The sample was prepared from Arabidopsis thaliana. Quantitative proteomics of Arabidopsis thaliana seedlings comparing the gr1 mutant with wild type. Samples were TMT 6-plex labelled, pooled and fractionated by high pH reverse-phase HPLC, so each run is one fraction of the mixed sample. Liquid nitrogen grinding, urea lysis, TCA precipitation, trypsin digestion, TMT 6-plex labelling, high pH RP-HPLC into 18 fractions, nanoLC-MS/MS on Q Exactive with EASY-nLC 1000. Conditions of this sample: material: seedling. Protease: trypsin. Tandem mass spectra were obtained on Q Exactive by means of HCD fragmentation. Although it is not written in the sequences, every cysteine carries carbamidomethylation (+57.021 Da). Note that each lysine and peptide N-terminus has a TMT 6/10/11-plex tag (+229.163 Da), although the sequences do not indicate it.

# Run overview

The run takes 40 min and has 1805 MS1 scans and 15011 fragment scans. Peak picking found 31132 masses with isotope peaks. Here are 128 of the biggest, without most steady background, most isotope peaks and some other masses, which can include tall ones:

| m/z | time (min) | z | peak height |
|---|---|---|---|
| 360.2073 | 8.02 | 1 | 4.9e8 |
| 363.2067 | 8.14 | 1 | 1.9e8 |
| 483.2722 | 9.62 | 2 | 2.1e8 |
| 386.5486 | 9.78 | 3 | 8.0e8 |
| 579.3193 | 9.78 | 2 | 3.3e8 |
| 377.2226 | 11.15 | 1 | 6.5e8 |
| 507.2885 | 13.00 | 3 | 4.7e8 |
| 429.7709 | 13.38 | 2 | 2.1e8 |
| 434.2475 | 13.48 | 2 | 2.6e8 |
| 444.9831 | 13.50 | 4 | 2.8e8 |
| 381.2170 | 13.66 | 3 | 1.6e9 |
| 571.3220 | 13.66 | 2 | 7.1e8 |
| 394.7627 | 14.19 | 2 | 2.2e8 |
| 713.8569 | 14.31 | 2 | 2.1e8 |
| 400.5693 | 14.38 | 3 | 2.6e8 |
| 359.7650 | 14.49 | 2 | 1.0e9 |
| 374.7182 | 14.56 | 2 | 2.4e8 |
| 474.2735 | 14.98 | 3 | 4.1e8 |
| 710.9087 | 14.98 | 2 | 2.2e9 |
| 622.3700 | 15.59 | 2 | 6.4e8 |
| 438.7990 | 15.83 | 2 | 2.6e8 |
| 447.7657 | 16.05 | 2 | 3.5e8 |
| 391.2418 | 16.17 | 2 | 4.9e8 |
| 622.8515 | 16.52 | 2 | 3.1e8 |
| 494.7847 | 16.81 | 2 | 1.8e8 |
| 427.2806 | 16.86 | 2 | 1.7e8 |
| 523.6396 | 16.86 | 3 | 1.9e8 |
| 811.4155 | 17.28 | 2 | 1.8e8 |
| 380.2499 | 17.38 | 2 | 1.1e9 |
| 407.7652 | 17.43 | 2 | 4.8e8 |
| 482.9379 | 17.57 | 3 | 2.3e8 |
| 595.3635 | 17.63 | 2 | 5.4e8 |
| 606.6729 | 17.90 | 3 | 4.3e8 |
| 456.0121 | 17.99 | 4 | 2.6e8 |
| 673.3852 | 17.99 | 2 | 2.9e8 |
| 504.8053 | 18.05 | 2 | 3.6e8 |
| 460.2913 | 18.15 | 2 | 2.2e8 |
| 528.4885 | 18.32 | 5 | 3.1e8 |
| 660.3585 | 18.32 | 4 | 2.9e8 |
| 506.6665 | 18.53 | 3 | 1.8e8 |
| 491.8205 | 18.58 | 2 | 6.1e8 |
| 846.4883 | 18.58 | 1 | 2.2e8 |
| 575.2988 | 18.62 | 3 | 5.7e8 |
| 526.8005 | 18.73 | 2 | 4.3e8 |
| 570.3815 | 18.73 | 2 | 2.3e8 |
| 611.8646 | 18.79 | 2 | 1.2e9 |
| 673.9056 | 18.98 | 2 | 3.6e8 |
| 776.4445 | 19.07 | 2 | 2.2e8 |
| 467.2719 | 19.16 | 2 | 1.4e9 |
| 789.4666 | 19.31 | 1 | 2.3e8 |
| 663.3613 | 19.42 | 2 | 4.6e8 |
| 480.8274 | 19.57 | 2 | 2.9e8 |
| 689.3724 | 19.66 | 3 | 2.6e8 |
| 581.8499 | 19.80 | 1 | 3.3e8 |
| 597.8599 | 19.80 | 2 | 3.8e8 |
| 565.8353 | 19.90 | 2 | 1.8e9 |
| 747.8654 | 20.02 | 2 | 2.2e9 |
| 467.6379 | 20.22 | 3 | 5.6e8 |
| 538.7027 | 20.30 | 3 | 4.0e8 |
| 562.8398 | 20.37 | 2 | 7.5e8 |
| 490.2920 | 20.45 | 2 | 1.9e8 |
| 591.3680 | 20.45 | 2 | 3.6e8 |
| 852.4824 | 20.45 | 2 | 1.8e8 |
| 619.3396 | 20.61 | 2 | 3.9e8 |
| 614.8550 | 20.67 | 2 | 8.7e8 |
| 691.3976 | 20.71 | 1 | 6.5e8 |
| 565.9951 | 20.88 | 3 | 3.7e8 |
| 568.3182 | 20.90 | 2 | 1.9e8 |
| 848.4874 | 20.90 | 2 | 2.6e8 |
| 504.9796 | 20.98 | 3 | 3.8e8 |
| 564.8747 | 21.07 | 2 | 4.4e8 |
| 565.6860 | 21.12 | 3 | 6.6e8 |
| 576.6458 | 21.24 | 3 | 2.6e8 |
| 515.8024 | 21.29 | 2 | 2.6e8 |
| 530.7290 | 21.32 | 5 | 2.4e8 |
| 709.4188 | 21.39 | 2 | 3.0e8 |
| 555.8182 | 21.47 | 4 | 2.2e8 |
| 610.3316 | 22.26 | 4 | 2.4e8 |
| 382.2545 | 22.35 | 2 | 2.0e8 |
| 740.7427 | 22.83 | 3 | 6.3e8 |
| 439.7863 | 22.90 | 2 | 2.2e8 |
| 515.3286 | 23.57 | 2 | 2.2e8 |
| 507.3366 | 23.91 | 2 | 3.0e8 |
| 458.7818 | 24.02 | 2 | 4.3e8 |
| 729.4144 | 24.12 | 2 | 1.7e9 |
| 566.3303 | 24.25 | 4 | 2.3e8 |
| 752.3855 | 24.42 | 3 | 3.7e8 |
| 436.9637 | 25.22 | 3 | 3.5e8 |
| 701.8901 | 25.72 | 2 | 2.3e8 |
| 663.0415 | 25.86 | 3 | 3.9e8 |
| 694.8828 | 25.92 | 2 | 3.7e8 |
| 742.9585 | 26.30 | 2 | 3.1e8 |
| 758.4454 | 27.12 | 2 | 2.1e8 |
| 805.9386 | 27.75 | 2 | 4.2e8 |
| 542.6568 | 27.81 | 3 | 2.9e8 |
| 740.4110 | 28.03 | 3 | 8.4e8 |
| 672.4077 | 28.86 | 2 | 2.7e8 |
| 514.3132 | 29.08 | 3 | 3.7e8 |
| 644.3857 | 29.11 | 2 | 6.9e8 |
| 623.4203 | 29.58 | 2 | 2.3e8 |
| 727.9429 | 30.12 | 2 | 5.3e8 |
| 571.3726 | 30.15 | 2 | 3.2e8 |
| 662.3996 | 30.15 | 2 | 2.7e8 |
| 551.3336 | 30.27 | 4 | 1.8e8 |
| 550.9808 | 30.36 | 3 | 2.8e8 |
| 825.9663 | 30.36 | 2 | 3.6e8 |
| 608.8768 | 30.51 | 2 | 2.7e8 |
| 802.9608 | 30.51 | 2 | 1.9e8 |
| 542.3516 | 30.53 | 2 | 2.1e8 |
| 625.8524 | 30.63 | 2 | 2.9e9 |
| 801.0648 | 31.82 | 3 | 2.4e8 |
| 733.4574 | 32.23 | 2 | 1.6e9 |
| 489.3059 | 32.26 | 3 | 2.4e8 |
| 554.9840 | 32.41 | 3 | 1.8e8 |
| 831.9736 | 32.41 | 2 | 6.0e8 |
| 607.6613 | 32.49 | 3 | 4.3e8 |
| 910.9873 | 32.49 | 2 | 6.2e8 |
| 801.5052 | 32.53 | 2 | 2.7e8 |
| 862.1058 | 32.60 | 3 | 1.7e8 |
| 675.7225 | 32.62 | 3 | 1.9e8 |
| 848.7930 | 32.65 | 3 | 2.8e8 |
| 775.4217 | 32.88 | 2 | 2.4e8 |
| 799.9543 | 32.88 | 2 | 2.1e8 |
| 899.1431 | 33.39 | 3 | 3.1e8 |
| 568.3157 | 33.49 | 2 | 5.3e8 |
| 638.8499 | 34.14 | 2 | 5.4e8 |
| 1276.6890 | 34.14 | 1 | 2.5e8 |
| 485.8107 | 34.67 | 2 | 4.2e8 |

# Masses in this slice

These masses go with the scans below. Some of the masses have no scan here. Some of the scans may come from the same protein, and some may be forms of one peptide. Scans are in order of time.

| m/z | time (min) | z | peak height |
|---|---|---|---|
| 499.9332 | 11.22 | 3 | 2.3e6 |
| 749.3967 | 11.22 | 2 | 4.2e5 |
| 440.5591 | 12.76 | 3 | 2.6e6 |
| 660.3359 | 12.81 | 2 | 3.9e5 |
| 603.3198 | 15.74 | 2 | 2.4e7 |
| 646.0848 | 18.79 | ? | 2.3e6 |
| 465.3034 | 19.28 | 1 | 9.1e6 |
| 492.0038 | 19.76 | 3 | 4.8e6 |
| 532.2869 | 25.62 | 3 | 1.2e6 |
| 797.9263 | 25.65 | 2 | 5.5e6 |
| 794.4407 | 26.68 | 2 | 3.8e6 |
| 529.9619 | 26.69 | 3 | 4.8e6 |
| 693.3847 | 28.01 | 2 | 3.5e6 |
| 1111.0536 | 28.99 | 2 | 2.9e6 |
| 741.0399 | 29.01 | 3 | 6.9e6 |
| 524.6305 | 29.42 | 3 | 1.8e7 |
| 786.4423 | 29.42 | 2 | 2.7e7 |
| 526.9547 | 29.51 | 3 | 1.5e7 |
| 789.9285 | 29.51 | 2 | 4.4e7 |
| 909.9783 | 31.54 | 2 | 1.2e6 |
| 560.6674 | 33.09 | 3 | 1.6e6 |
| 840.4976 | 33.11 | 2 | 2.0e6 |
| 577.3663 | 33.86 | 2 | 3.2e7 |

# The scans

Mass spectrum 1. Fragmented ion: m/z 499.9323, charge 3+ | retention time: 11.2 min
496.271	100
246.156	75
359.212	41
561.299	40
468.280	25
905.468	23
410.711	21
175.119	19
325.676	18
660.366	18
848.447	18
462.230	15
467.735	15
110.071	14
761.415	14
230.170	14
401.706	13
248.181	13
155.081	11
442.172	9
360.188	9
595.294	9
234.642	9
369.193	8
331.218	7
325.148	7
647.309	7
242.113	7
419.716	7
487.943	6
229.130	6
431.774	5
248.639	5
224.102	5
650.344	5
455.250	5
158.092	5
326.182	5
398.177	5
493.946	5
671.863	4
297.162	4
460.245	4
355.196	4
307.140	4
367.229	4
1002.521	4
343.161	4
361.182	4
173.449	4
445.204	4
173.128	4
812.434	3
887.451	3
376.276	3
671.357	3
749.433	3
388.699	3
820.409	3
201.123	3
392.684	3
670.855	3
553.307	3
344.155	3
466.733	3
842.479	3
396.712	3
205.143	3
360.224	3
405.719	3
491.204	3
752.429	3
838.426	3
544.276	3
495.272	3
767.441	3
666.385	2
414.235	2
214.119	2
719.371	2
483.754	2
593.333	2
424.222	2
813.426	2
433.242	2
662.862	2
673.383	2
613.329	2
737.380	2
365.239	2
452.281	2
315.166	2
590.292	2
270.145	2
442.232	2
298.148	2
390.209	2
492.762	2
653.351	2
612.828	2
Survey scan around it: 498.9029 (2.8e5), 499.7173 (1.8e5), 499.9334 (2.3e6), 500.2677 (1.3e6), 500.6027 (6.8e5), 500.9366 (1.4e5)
Identified fragments: 175.119: y1 +R, 246.156: y2 +A, 361.182: y3 +D, 462.230: y4 +T, 561.299: y5 +V, 660.366: y6 +V, 761.415: y7 +T, 848.447: y8 +S, 905.468: y9 +G, 1002.521: y10 +P, 359.212: b1 +E, 496.271: b2 +H, 248.639: b2++, 297.162: b3++ +P, 650.344: b4 +G, 325.676: b4++, 737.380: b5 +S, 369.193: b5++, 838.426: b6 +T, 419.716: b6++, 158.092: y1-NH3, 229.130: y2-NH3, 344.155: y3-NH3, 445.204: y4-NH3, 544.276: y5-NH3, 887.451: y9-H2O, 492.762: y10-H2O++, 719.371: b5-H2O, 360.188: b5-H2O++, 820.409: b6-H2O, 410.711: b6-H2O++, 460.245: b7-H2O++, 331.218: a1, 468.280: a2, 155.081: internal PG, 173.128: internal TV-CO, 201.123: internal TV, 224.102: internal PGS-H2O, 242.113: internal PGS, 343.161: internal PGST, 442.232: internal PGSTV, 110.071: Imm-H, 230.170: cleaved tag
Putative peptide: EHPGSTVVTDAR - 99%
From: phosphoglucomutase (alpha-D-glucose-1,6-bisphosphate-dependent) (AT9943_LOCUS5174, A0A7G2E3S3)

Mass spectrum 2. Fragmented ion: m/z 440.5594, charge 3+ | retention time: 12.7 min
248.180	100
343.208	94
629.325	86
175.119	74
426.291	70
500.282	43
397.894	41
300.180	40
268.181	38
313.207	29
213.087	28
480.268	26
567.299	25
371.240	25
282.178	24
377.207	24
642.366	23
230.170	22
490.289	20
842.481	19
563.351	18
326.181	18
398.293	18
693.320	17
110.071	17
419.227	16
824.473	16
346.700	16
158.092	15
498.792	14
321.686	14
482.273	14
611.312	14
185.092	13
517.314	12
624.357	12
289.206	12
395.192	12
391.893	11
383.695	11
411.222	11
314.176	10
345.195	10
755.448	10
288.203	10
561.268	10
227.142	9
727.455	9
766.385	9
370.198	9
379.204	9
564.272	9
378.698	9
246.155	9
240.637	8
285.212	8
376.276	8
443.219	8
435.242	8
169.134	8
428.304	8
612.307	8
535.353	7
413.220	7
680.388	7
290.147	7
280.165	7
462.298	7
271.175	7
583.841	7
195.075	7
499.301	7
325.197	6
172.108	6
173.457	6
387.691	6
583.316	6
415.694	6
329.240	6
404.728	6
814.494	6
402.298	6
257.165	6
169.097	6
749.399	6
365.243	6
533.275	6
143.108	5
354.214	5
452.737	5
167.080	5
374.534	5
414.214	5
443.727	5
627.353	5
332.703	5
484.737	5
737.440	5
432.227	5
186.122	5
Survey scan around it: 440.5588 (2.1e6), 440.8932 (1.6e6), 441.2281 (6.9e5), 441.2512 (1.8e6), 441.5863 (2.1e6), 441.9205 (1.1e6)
Identified fragments: 175.119: y1 +R, 288.203: y2 +I, 435.242: y3 +M[Oxidation], 564.272: y4 +E, 693.320: y5 +E, 415.694: y6++ +H, 377.207: b1 +M[Oxidation], 490.289: b2 +L, 627.353: b3 +H, 314.176: b3++, 378.698: b4++ +E, 443.219: b5++ +E, 158.092: y1-NH3, 271.175: y2-NH3, 371.240: y3-CH4SO, 500.282: y4-CH4SO, 629.325: y5-CH4SO, 766.385: y6-CH4SO, 383.695: y6-CH4SO++, 426.291: b2-CH4SO, 563.351: b3-CH4SO, 462.298: a2, 419.227: precursor-CH4SO+++, 110.071: Imm-H, 230.170: cleaved tag
Putative peptide: M[Oxidation]LHEEM[Oxidation]IR - 99%
From: Ycf3-interacting protein 1, chloroplastic (Y3IP1, Q9LU01)

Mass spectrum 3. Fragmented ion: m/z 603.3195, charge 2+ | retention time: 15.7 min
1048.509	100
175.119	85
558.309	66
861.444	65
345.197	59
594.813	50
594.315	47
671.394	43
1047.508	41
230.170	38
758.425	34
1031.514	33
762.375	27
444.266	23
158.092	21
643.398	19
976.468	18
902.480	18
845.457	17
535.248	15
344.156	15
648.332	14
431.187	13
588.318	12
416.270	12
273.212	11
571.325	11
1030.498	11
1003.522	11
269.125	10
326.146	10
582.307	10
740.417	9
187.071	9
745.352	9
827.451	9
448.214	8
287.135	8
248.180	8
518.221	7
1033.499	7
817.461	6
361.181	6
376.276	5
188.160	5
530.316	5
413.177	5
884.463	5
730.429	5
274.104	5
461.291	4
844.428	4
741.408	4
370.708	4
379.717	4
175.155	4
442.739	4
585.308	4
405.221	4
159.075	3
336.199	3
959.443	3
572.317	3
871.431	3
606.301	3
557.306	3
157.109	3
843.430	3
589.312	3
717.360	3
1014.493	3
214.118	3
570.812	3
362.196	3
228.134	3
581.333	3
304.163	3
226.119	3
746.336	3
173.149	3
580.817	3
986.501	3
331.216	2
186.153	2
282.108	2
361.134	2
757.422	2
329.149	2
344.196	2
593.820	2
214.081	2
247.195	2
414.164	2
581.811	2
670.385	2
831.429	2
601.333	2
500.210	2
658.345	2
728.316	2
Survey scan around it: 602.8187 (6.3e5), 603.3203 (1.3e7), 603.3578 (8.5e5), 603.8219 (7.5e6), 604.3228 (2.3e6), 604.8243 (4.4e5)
Identified fragments: 175.119: y1 +R, 304.163: y2 +E, 361.181: y3 +G, 448.214: y4 +S, 535.248: y5 +S, 648.332: y6 +L, 762.375: y7 +N, 861.444: y8 +V, 345.197: b1 +D, 444.266: b2 +V, 558.309: b3 +N, 671.394: b4 +L, 758.425: b5 +S, 845.457: b6 +S, 902.480: b7 +G, 1031.514: b8 +E, 157.109: y1-H2O, 158.092: y1-NH3, 287.135: y2-NH3, 344.156: y3-NH3, 431.187: y4-NH3, 518.221: y5-NH3, 745.352: y7-NH3, 843.430: y8-H2O, 740.417: b5-H2O, 827.451: b6-H2O, 884.463: b7-H2O, 1014.493: b8-NH3, 416.270: a2, 530.316: a3, 643.398: a4, 730.429: a5, 817.461: a6, 1003.522: a8, 594.315: precursor-H2O++, 159.075: internal GE-CO, 187.071: internal GE, 214.118: internal VN, 228.134: internal NL, 274.104: internal SGE, 361.134: internal SSGE, 230.170: cleaved tag, 594.813: precursor-H2O++ isotope
Putative peptide: DVNLSSGER - 99%
From: Lectin-like protein LEC (LEC, Q9LJR2) (or a close relative)

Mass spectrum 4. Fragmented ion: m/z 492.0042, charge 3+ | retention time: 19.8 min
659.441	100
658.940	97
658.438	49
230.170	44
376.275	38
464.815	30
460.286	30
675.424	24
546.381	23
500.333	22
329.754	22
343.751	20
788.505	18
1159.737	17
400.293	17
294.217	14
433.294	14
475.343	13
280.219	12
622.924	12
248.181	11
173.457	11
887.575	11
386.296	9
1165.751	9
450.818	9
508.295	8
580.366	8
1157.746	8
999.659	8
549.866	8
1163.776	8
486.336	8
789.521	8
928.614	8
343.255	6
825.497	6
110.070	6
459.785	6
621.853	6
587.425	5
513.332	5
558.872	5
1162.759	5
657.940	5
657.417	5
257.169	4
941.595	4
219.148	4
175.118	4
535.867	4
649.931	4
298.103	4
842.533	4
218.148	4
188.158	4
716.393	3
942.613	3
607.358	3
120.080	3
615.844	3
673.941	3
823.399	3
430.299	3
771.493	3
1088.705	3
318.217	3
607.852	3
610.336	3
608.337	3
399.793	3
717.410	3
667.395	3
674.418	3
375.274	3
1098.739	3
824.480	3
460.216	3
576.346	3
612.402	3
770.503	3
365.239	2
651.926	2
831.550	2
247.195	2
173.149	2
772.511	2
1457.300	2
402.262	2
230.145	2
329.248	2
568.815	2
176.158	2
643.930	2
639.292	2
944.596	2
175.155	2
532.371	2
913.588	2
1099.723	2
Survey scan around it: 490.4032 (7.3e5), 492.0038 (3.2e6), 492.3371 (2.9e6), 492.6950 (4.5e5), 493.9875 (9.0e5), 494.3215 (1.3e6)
Identified fragments: 376.275: y1 +K, 475.343: y2 +V, 546.381: y3 +A, 675.424: y4 +E, 788.505: y5 +L, 887.575: y6 +V, 587.425: b1 +K, 294.217: b1++, 343.751: b2++ +V, 400.293: b3++ +L, 928.614: b4 +E, 464.815: b4++, 999.659: b5 +A, 500.333: b5++, 549.866: b6++ +V, 657.417: y4-H2O, 770.503: y5-H2O, 230.170: cleaved tag
Putative peptide: KVLEAVK - 95%
From: Proliferating cell nuclear antigen 2 (PCNA2, Q9ZW35)

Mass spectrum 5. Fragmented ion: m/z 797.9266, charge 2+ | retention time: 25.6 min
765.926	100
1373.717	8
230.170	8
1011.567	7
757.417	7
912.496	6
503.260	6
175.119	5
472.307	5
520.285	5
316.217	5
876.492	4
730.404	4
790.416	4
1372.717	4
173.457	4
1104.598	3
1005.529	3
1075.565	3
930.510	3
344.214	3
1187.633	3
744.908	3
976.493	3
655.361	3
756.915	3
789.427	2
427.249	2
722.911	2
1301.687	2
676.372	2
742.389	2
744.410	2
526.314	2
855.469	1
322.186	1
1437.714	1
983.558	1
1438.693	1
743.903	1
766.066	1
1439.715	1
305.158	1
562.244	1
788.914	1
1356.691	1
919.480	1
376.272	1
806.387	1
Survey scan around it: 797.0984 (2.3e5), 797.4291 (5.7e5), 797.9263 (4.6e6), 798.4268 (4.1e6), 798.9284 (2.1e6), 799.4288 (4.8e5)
Identified fragments: 175.119: y1 +R, 322.186: y2 +F, 520.285: y4 +PT, 676.372: y6 +GV, 876.492: y8 +SL, 1005.529: y9 +E, 1104.598: y10 +V, 344.214: b1 +N, 806.387: b5, 919.480: b6 +L, 976.493: b7 +G, 1075.565: b8 +V, 305.158: y2-NH3, 503.260: y4-NH3, 1187.633: y11-CH4SO, 427.249: b2-CH4SO, 526.314: b3-CH4SO, 655.361: b4-CH4SO, 742.389: b5-CH4SO, 855.469: b6-CH4SO, 912.496: b7-CH4SO, 1011.567: b8-CH4SO, 316.217: a1, 765.926: precursor-CH4SO++, 788.914: precursor-H2O++, 230.170: cleaved tag
Putative peptide: NM[Oxidation]VESLGVPTFR - 99%
From: Dihydrolipoyllysine-residue acetyltransferase component 5 of pyruvate dehydrogenase complex, chloroplastic (EMB3003, Q9C8P0)

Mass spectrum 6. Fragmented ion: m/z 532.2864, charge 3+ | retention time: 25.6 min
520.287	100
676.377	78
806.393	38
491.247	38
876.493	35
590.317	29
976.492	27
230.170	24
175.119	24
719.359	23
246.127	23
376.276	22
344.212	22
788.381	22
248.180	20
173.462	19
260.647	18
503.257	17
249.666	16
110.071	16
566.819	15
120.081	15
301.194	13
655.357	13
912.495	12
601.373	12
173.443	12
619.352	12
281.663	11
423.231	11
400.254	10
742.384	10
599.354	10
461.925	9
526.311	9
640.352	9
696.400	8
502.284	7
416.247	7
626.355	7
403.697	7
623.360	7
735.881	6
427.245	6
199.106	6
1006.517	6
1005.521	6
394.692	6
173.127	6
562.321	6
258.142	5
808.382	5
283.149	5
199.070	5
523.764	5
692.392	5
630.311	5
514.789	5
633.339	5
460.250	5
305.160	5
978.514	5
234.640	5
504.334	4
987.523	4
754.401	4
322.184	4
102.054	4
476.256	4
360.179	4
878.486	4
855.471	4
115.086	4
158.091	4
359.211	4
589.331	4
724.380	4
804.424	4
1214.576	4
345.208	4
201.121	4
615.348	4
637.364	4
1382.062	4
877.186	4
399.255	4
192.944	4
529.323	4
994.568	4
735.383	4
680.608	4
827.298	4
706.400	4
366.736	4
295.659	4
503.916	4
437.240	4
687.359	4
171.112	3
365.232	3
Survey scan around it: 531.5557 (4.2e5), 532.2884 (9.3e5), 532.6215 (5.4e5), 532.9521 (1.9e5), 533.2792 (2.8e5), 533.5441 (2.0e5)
Same neutral mass as scan 5, in a different charge state and at about the same time. The peaks in common include that scan's b1, b5, b7, y1, y2, y4, y6 and y8.
Identified fragments: 175.119: y1 +R, 322.184: y2 +F, 423.231: y3 +T, 520.287: y4 +P, 260.647: y4++, 619.352: y5 +V, 676.377: y6 +G, 876.493: y8 +SL, 344.212: b1 +N, 491.247: b2 +M[Oxidation], 590.317: b3 +V, 719.359: b4 +E, 806.393: b5 +S, 976.492: b7 +LG, 158.091: y1-NH3, 305.160: y2-NH3, 503.257: y4-NH3, 987.523: y9-H2O, 655.357: b4-CH4SO, 788.381: b5-H2O, 855.471: b6-CH4SO, 912.495: b7-CH4SO, 562.321: a3, 171.112: internal LG, 173.127: internal SL-CO, 199.106: internal PT, 201.121: internal SL, 258.142: internal SLG, 102.054: Imm-E, 120.081: Imm-F, 230.170: cleaved tag
Putative peptide: NM[Oxidation]VESLGVPTFR - 99%
From: Dihydrolipoyllysine-residue acetyltransferase component 5 of pyruvate dehydrogenase complex, chloroplastic (EMB3003, Q9C8P0)

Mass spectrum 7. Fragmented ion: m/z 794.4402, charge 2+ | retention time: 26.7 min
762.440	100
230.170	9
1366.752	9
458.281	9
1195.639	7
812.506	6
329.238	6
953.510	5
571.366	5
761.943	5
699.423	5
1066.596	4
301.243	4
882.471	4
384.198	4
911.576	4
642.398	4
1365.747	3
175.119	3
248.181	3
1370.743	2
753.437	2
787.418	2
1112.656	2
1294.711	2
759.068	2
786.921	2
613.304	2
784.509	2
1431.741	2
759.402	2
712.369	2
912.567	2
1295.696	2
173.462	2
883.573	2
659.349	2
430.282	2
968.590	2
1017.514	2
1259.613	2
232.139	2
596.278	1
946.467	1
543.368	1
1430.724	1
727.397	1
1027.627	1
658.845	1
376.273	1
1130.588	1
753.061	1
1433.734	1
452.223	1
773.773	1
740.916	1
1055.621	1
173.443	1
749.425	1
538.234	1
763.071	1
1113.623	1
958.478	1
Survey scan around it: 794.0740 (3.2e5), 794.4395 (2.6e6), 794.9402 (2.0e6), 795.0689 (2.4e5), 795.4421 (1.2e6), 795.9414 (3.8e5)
Identified fragments: 175.119: y1 +R, 232.139: y2 +G, 946.467: y10, 1017.514: y11 +A, 1130.588: y12 +L, 329.238: b1 +V, 458.281: b2 +E, 571.366: b3 +L, 642.398: b4 +A, 699.423: b5 +G, 812.506: b6 +L, 911.576: b7 +V, 968.590: b8 +G, 1055.621: b9 +S, 1112.656: b10 +G, 613.304: y7-CH4SO, 712.369: y8-CH4SO, 882.471: y10-CH4SO, 953.510: y11-CH4SO, 1066.596: y12-CH4SO, 1195.639: y13-CH4SO, 301.243: a1, 430.282: a2, 543.368: a3, 784.509: a6, 1027.627: a9, 762.440: precursor-CH4SO++, 230.170: cleaved tag
Putative peptide: VELAGLVGSGPM[Oxidation]GR - 99%
From: Dihydrolipoyllysine-residue acetyltransferase component 5 of pyruvate dehydrogenase complex, chloroplastic (EMB3003, Q9C8P0)

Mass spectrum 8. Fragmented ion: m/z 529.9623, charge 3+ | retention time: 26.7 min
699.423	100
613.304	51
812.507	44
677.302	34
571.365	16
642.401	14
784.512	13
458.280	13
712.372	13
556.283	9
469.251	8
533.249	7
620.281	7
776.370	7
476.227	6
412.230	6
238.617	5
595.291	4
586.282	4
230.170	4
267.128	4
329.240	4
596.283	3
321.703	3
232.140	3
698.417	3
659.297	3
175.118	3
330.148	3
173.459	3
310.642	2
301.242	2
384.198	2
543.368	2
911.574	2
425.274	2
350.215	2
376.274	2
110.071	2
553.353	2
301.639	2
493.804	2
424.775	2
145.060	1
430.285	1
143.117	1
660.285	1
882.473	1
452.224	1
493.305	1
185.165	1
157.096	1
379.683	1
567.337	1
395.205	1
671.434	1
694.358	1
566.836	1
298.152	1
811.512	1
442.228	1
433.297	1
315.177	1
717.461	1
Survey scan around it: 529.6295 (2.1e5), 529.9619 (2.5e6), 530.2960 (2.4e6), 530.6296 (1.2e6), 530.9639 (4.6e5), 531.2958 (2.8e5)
The same neutral mass as scan 7, at another charge and at about the same time. The peaks in common include scan 7's b2, b3, b4, b5, b6, b7, y1 and y2.
Identified fragments: 175.118: y1 +R, 232.140: y2 +G, 476.227: y4 +PM[Oxidation], 238.617: y4++, 533.249: y5 +G, 267.128: y5++, 620.281: y6 +S, 310.642: y6++, 677.302: y7 +G, 776.370: y8 +V, 329.240: b1 +V, 458.280: b2 +E, 571.365: b3 +L, 642.401: b4 +A, 699.423: b5 +G, 812.507: b6 +L, 911.574: b7 +V, 315.177: y3-CH4SO, 412.230: y4-CH4SO, 469.251: y5-CH4SO, 556.283: y6-CH4SO, 301.639: y6-H2O++, 613.304: y7-CH4SO, 659.297: y7-H2O, 330.148: y7-H2O++, 712.372: y8-CH4SO, 379.683: y8-H2O++, 882.473: y10-CH4SO, 553.353: b3-H2O, 301.242: a1, 430.285: a2, 543.368: a3, 784.512: a6, 145.060: internal GS, 157.096: internal VG, 230.170: cleaved tag
Putative peptide: VELAGLVGSGPM[Oxidation]GR - 99%
From: Dihydrolipoyllysine-residue acetyltransferase component 5 of pyruvate dehydrogenase complex, chloroplastic (EMB3003, Q9C8P0)

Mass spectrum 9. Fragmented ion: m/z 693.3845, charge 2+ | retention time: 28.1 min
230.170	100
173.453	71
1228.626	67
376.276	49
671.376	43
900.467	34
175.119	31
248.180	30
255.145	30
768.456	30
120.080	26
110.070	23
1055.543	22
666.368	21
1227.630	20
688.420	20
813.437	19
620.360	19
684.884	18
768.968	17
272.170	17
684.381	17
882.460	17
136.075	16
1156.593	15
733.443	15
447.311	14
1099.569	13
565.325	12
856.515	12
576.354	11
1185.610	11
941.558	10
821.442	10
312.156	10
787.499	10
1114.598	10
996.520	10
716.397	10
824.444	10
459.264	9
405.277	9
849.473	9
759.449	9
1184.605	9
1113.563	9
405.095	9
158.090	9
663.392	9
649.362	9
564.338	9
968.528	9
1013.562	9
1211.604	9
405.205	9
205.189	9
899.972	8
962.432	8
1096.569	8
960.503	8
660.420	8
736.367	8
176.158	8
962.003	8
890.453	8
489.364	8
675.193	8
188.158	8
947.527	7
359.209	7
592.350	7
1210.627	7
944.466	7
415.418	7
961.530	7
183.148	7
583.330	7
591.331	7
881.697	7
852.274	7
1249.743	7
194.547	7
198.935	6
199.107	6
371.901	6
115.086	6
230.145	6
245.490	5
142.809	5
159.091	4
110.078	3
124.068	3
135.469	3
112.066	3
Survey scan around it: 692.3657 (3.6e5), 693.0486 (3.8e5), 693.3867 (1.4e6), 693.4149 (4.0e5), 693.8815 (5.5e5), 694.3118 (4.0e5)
Identified fragments: 175.119: y1 +R, 272.170: y2 +P, 821.442: y7, 968.528: y8 +F, 1055.543: y9 +S, 565.325: b3 +TSF, 666.368: b4 +T, 813.437: b5 +F, 900.467: b6 +S, 1013.562: b7 +I, 1114.598: b8 +T, 158.090: y1-NH3, 255.145: y2-NH3, 882.460: b6-H2O, 1096.569: b8-H2O, 684.381: precursor-H2O++, 684.884: precursor-NH3++, 120.080: Imm-F, 230.170: cleaved tag
Putative peptide: TSFTFSITPR - 99%
From: Lectin-like protein LEC (LEC, Q9LJR2) (or a close relative)

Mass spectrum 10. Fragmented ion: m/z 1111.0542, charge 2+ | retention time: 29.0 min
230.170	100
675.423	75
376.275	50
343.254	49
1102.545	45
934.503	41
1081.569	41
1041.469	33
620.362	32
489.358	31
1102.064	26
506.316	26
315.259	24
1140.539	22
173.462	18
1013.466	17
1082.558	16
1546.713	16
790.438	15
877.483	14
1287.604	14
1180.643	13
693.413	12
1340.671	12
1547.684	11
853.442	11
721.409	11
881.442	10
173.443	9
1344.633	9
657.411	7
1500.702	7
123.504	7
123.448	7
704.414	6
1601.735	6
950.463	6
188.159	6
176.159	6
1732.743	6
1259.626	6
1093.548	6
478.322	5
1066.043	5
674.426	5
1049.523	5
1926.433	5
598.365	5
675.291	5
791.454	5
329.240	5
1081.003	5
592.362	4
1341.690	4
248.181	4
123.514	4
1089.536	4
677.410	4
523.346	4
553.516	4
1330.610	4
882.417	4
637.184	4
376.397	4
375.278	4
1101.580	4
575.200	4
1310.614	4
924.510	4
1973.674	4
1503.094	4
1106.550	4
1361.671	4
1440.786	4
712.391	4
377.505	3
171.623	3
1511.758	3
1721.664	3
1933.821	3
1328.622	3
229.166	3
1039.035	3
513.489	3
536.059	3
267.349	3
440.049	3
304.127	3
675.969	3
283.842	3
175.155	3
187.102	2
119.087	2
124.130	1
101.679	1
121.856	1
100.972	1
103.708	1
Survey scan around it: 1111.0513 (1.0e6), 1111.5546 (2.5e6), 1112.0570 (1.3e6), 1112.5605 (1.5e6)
Identified fragments: 376.275: y1 +K, 489.358: y2 +L, 675.423: y4 +GE, 790.438: y5 +D, 877.483: y6 +S, 934.503: y7 +G, 1081.569: y8 +F, 1180.643: y9 +V, 1340.671: y10 +C, 1500.702: y11 +C, 1601.735: y12 +T, 343.254: b1 +L, 506.316: b2 +Y, 620.362: b3 +N, 721.409: b4 +T, 881.442: b5 +C, 1041.469: b6 +C, 1140.539: b7 +V, 1287.604: b8 +F, 1344.633: b9 +G, 1732.743: b13, 657.411: y4-H2O, 315.259: a1, 478.322: a2, 592.362: a3, 693.413: a4, 853.442: a5, 1102.064: precursor-H2O++, 1102.545: precursor-NH3++, 230.170: cleaved tag
Putative peptide: LYNTCCVFGSDGELK - 99%
From: Omega-amidase, chloroplastic (NLP3, Q8RUF8)

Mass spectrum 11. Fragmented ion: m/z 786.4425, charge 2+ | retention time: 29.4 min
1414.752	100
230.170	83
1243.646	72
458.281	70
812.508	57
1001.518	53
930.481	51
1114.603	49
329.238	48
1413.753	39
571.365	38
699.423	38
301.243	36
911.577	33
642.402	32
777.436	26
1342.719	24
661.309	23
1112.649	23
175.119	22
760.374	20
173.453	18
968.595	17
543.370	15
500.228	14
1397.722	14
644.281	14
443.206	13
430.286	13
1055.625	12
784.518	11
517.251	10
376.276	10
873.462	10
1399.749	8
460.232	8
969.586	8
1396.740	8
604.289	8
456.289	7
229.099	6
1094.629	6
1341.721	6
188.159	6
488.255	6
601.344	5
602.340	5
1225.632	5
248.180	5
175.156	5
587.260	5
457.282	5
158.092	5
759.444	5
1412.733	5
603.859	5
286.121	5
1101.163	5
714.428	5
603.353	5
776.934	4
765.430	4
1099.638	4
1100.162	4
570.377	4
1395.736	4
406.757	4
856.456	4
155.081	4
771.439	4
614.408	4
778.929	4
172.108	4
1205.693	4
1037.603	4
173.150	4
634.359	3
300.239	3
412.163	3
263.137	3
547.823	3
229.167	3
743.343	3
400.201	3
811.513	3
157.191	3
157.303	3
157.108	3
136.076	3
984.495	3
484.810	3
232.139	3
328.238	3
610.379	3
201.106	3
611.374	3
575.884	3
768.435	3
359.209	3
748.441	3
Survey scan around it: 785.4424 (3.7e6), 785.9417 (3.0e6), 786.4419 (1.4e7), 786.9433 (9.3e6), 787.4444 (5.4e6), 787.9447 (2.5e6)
Compared with scan 8, the neutral mass is about 15.99 Da lighter. Shared peaks include that scan's b2, b3, b4, b5, b6, b7, y1 and y2. Moved by the same mass: scan 8's y4 to 460.232, y5 to 517.251, y6 to 604.289, y7 to 661.309, y8 to 760.374.
Identified fragments: 175.119: y1 +R, 232.139: y2 +G, 460.232: y4 +PM, 517.251: y5 +G, 604.289: y6 +S, 661.309: y7 +G, 760.374: y8 +V, 873.462: y9 +L, 930.481: y10 +G, 1001.518: y11 +A, 1114.603: y12 +L, 1243.646: y13 +E, 329.238: b1 +V, 458.281: b2 +E, 571.365: b3 +L, 642.402: b4 +A, 699.423: b5 +G, 812.508: b6 +L, 911.577: b7 +V, 968.595: b8 +G, 1055.625: b9 +S, 1112.649: b10 +G, 157.108: y1-H2O, 158.092: y1-NH3, 443.206: y4-NH3, 500.228: y5-NH3, 587.260: y6-NH3, 644.281: y7-NH3, 743.343: y8-NH3, 984.495: y11-NH3, 1225.632: y13-H2O, 301.243: a1, 430.286: a2, 543.370: a3, 614.408: a4, 777.436: precursor-H2O++, 155.081: internal GP, 201.106: internal PM-CO, 229.099: internal PM, 286.121: internal GPM, 230.170: cleaved tag
Putative peptide: VELAGLVGSGPMGR - 99%
From: Dihydrolipoyllysine-residue acetyltransferase component 5 of pyruvate dehydrogenase complex, chloroplastic (EMB3003, Q9C8P0)

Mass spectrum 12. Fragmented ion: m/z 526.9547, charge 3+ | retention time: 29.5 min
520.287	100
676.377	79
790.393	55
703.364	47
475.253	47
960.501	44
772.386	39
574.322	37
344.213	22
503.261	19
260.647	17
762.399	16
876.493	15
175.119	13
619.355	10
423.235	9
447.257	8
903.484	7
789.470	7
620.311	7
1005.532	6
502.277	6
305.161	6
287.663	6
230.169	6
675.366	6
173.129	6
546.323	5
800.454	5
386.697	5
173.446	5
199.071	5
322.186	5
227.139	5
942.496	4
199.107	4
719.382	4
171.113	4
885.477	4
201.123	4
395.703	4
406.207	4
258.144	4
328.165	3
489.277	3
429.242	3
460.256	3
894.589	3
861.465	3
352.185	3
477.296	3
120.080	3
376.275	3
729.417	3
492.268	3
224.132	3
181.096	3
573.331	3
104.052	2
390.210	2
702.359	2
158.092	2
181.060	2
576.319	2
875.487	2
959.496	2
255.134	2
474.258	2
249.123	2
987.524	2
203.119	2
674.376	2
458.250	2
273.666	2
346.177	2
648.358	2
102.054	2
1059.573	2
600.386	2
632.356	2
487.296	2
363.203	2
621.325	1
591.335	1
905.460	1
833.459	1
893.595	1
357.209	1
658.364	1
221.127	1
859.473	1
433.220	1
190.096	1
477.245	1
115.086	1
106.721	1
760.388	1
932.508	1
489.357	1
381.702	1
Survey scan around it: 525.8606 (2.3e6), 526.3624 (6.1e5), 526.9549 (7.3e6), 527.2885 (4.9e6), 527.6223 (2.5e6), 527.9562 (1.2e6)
Compared with scan 6, the neutral mass is about 16.00 Da lighter. Shared peaks include that scan's y1, y2, y3, y4, y4++, y5, y6 and y8. Shifted by that mass: that scan's b2 to 475.253, b3 to 574.322, b4 to 703.364, b5 to 790.393, b7 to 960.501.
Identified fragments: 175.119: y1 +R, 322.186: y2 +F, 423.235: y3 +T, 520.287: y4 +P, 260.647: y4++, 619.355: y5 +V, 676.377: y6 +G, 876.493: y8 +SL, 1005.532: y9 +E, 344.213: b1 +N, 475.253: b2 +M, 574.322: b3 +V, 703.364: b4 +E, 790.393: b5 +S, 903.484: b6 +L, 960.501: b7 +G, 1059.573: b8 +V, 158.092: y1-NH3, 305.161: y2-NH3, 406.207: y3-NH3, 502.277: y4-H2O, 503.261: y4-NH3, 658.364: y6-H2O, 859.473: y8-NH3, 987.524: y9-H2O, 772.386: b5-H2O, 885.477: b6-H2O, 942.496: b7-H2O, 447.257: a2, 546.323: a3, 675.366: a4, 875.487: a6, 932.508: a7, 171.113: internal LG, 173.129: internal SL-CO, 181.096: internal PT-H2O, 199.107: internal PT, 201.123: internal SL, 221.127: internal TF-CO, 249.123: internal TF, 258.144: internal SLG, 328.165: internal PTF-H2O, 346.177: internal PTF, 102.054: Imm-E, 104.052: Imm-M, 120.080: Imm-F, 230.169: cleaved tag
Putative peptide: NMVESLGVPTFR - 99%
From: Dihydrolipoyllysine-residue acetyltransferase component 5 of pyruvate dehydrogenase complex, chloroplastic (EMB3003, Q9C8P0)
Likely interfering peptide: FDVGNVVMVTGGR/3 at m/z 527.29, with 390.210: y4, 489.277: y5, 492.268: b2, 591.335: b3, 648.358: b4, 719.382: y7, 762.399: b5, 861.465: b6

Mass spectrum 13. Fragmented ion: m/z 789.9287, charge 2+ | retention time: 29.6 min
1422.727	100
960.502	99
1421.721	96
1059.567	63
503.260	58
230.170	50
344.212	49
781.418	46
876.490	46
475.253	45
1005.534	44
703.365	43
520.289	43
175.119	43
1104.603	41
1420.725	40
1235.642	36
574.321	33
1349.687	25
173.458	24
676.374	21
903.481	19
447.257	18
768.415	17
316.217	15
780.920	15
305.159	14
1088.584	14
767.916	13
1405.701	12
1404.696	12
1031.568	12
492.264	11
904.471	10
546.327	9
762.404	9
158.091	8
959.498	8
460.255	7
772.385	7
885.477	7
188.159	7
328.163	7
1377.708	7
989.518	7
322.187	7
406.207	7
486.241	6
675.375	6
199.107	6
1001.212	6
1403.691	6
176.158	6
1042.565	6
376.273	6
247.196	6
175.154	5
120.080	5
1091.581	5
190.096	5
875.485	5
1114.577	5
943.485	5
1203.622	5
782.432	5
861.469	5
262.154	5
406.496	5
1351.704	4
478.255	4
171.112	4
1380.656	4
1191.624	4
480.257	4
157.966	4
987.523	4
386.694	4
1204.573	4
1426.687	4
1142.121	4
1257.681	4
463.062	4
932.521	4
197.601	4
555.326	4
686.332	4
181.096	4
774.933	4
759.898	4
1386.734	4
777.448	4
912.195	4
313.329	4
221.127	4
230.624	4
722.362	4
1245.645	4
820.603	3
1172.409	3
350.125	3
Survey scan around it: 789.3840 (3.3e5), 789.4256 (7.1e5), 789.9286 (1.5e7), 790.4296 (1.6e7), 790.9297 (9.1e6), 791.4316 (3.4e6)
Same neutral mass as scan 12, at another charge and at about the same time. Shared peaks include that scan's b7, b8, y1, y2, y4, y6, y8 and y9.
Identified fragments: 175.119: y1 +R, 322.187: y2 +F, 520.289: y4 +PT, 676.374: y6 +GV, 876.490: y8 +SL, 1005.534: y9 +E, 1104.603: y10 +V, 1235.642: y11 +M, 344.212: b1 +N, 475.253: b2 +M, 574.321: b3 +V, 703.365: b4 +E, 903.481: b6 +SL, 960.502: b7 +G, 1059.567: b8 +V, 1257.681: b10 +PT, 158.091: y1-NH3, 305.159: y2-NH3, 406.207: y3-NH3, 503.260: y4-NH3, 987.523: y9-H2O, 686.332: b4-NH3, 772.385: b5-H2O, 885.477: b6-H2O, 1386.734: b11-H2O, 316.217: a1, 447.257: a2, 546.327: a3, 875.485: a6, 1031.568: a8, 780.920: precursor-H2O++, 781.418: precursor-NH3++, 171.112: internal LG, 181.096: internal PT-H2O, 199.107: internal PT, 120.080: Imm-F, 230.170: cleaved tag
Putative peptide: NMVESLGVPTFR - 99%
From: Dihydrolipoyllysine-residue acetyltransferase component 5 of pyruvate dehydrogenase complex, chloroplastic (EMB3003, Q9C8P0)
Likely interfering peptide: FDVGNVVMVTGGR/2 at m/z 790.43, with 492.264: b2, 861.469: b6, 989.518: y10, 1088.584: y11, 1091.581: b8

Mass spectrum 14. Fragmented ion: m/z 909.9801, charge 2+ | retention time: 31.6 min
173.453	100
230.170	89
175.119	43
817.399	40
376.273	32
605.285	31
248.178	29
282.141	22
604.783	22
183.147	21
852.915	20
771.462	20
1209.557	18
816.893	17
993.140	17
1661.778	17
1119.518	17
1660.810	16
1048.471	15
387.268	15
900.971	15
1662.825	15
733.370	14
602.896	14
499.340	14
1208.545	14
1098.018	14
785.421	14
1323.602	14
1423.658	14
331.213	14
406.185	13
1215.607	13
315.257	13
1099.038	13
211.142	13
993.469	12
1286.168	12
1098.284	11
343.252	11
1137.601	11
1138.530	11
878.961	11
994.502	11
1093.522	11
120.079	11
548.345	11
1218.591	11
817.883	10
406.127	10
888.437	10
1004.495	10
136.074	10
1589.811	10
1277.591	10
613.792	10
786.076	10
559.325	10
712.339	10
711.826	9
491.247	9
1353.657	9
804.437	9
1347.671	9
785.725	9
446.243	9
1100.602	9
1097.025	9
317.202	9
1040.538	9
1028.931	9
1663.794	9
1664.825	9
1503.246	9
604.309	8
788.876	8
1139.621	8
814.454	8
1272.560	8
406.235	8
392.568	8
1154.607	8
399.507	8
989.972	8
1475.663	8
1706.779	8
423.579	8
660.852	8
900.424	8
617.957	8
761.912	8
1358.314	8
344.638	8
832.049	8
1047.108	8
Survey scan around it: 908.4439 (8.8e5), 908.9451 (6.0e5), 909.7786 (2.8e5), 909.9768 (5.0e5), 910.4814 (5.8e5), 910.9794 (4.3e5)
Identified fragments: 175.119: y1 +R, 387.268: y3 +VL, 771.462: y7, 1215.607: y11, 331.213: b1 +T, 491.247: b2 +C, 733.370: b4 +IE, 1048.471: b7 +AED, 1119.518: b8 +A, 1218.591: b9 +V, 900.971: precursor-H2O++, 230.170: cleaved tag
Putative peptide: TCIEAEDAVVDVLR - 90%
From: S-alkyl-thiohydroximate lyase SUR1 (SUR1, Q9SIV0)

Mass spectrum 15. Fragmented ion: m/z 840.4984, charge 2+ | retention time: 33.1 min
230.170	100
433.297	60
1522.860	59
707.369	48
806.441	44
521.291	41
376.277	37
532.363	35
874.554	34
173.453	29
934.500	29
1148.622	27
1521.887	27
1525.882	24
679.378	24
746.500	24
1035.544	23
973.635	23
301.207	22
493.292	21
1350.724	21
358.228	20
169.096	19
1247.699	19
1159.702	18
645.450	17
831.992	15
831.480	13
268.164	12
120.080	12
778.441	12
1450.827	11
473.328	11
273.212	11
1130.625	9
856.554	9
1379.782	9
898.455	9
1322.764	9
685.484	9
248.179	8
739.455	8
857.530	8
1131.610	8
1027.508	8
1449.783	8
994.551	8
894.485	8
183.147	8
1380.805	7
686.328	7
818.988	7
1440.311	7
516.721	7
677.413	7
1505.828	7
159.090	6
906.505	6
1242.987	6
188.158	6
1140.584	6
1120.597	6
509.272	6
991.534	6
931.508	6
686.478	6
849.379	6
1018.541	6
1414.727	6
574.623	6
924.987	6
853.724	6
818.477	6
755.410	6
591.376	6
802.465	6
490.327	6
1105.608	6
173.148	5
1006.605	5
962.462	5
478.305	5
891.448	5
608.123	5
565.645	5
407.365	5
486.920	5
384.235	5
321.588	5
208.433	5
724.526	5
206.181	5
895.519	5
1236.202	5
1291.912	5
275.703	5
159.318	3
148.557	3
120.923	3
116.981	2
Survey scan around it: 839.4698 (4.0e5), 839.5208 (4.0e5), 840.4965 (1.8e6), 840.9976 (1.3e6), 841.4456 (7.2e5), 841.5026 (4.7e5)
Identified fragments: 376.277: y1 +K, 433.297: y2 +G, 532.363: y3 +V, 645.450: y4 +L, 746.500: y5 +T, 874.554: y6 +Q, 1159.702: y8 +WV, 1322.764: y9 +Y, 1379.782: y10 +G, 301.207: b1 +A, 358.228: b2 +G, 521.291: b3 +Y, 707.369: b4 +W, 806.441: b5 +V, 934.500: b6 +Q, 1035.544: b7 +T, 1148.622: b8 +L, 1247.699: b9 +V, 857.530: y6-NH3, 478.305: y7-H2O++, 1130.625: b8-H2O, 1131.610: b8-NH3, 273.212: a1, 493.292: a3, 679.378: a4, 778.441: a5, 906.505: a6, 831.992: precursor-NH3++, 159.090: Imm-W, 230.170: cleaved tag
Putative peptide: AGYWVQTLVGK - 99%
From: Lectin-like protein LEC (LEC, Q9LJR2)

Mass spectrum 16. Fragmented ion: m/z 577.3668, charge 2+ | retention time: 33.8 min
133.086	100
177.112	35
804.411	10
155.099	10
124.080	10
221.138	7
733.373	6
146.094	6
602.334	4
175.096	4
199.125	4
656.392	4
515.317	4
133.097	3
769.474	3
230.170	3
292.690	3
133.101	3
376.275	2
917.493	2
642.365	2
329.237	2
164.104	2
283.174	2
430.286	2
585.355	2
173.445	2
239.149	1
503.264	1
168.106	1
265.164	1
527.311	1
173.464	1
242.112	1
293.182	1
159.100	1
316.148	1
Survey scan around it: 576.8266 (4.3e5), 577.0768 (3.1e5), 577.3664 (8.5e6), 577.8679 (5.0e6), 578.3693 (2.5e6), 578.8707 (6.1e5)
Identified fragments: nothing assigned
Putative peptide: unassigned

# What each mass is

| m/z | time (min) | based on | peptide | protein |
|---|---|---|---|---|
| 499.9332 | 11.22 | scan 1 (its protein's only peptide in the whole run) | EHPGSTVVTDAR | phosphoglucomutase (alpha-D-glucose-1,6-bisphosphate-dependent) (A0A7G2E3S3) (rests on one peptide) |
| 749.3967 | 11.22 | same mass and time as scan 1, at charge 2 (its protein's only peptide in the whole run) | EHPGSTVVTDAR | phosphoglucomutase (alpha-D-glucose-1,6-bisphosphate-dependent) (A0A7G2E3S3) (rests on one peptide) |
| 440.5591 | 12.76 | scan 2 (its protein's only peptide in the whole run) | M[Oxidation]LHEEM[Oxidation]IR | Y3IP1 (rests on one peptide) |
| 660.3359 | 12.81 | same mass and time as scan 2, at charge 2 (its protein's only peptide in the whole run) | M[Oxidation]LHEEM[Oxidation]IR | Y3IP1 (rests on one peptide) |
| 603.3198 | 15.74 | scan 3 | DVNLSSGER | LEC (or a close relative) |
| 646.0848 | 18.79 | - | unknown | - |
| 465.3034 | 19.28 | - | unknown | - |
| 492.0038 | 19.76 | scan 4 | KVLEAVK | PCNA2 |
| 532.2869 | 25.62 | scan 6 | NM[Oxidation]VESLGVPTFR | EMB3003 |
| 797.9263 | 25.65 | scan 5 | NM[Oxidation]VESLGVPTFR | EMB3003 |
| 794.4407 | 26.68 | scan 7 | VELAGLVGSGPM[Oxidation]GR | EMB3003 |
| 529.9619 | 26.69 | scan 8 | VELAGLVGSGPM[Oxidation]GR | EMB3003 |
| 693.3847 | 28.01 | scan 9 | TSFTFSITPR | LEC (or a close relative) |
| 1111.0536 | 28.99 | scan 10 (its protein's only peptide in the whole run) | LYNTCCVFGSDGELK | NLP3 (rests on one peptide) |
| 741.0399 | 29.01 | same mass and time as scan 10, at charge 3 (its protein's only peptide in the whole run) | LYNTCCVFGSDGELK | NLP3 (rests on one peptide) |
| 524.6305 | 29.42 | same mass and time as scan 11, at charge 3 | VELAGLVGSGPMGR | EMB3003 |
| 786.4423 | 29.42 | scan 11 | VELAGLVGSGPMGR | EMB3003 |
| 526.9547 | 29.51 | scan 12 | NMVESLGVPTFR | EMB3003 |
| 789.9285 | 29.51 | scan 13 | NMVESLGVPTFR | EMB3003 |
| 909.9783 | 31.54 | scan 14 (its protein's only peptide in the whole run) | TCIEAEDAVVDVLR | SUR1 (rests on one peptide) |
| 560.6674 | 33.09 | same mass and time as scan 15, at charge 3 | AGYWVQTLVGK | LEC |
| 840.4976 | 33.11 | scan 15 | AGYWVQTLVGK | LEC |
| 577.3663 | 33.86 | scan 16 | unknown | - |

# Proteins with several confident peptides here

- Scans 3, 9 and 15: 3 peptides of Lectin-like protein LEC (LEC, Q9LJR2). These scans cover residues 88-97, 176-186 and 194-202 of its 271 residues. 2 of the peptides could also come from a close relative.
- Scans 5, 6, 7, 8, 11, 12 and 13: 2 peptides of Dihydrolipoyllysine-residue acetyltransferase component 5 of pyruvate dehydrogenase complex, chloroplastic (EMB3003, Q9C8P0). These scans cover residues 198-211 and 259-270 of its 465 residues.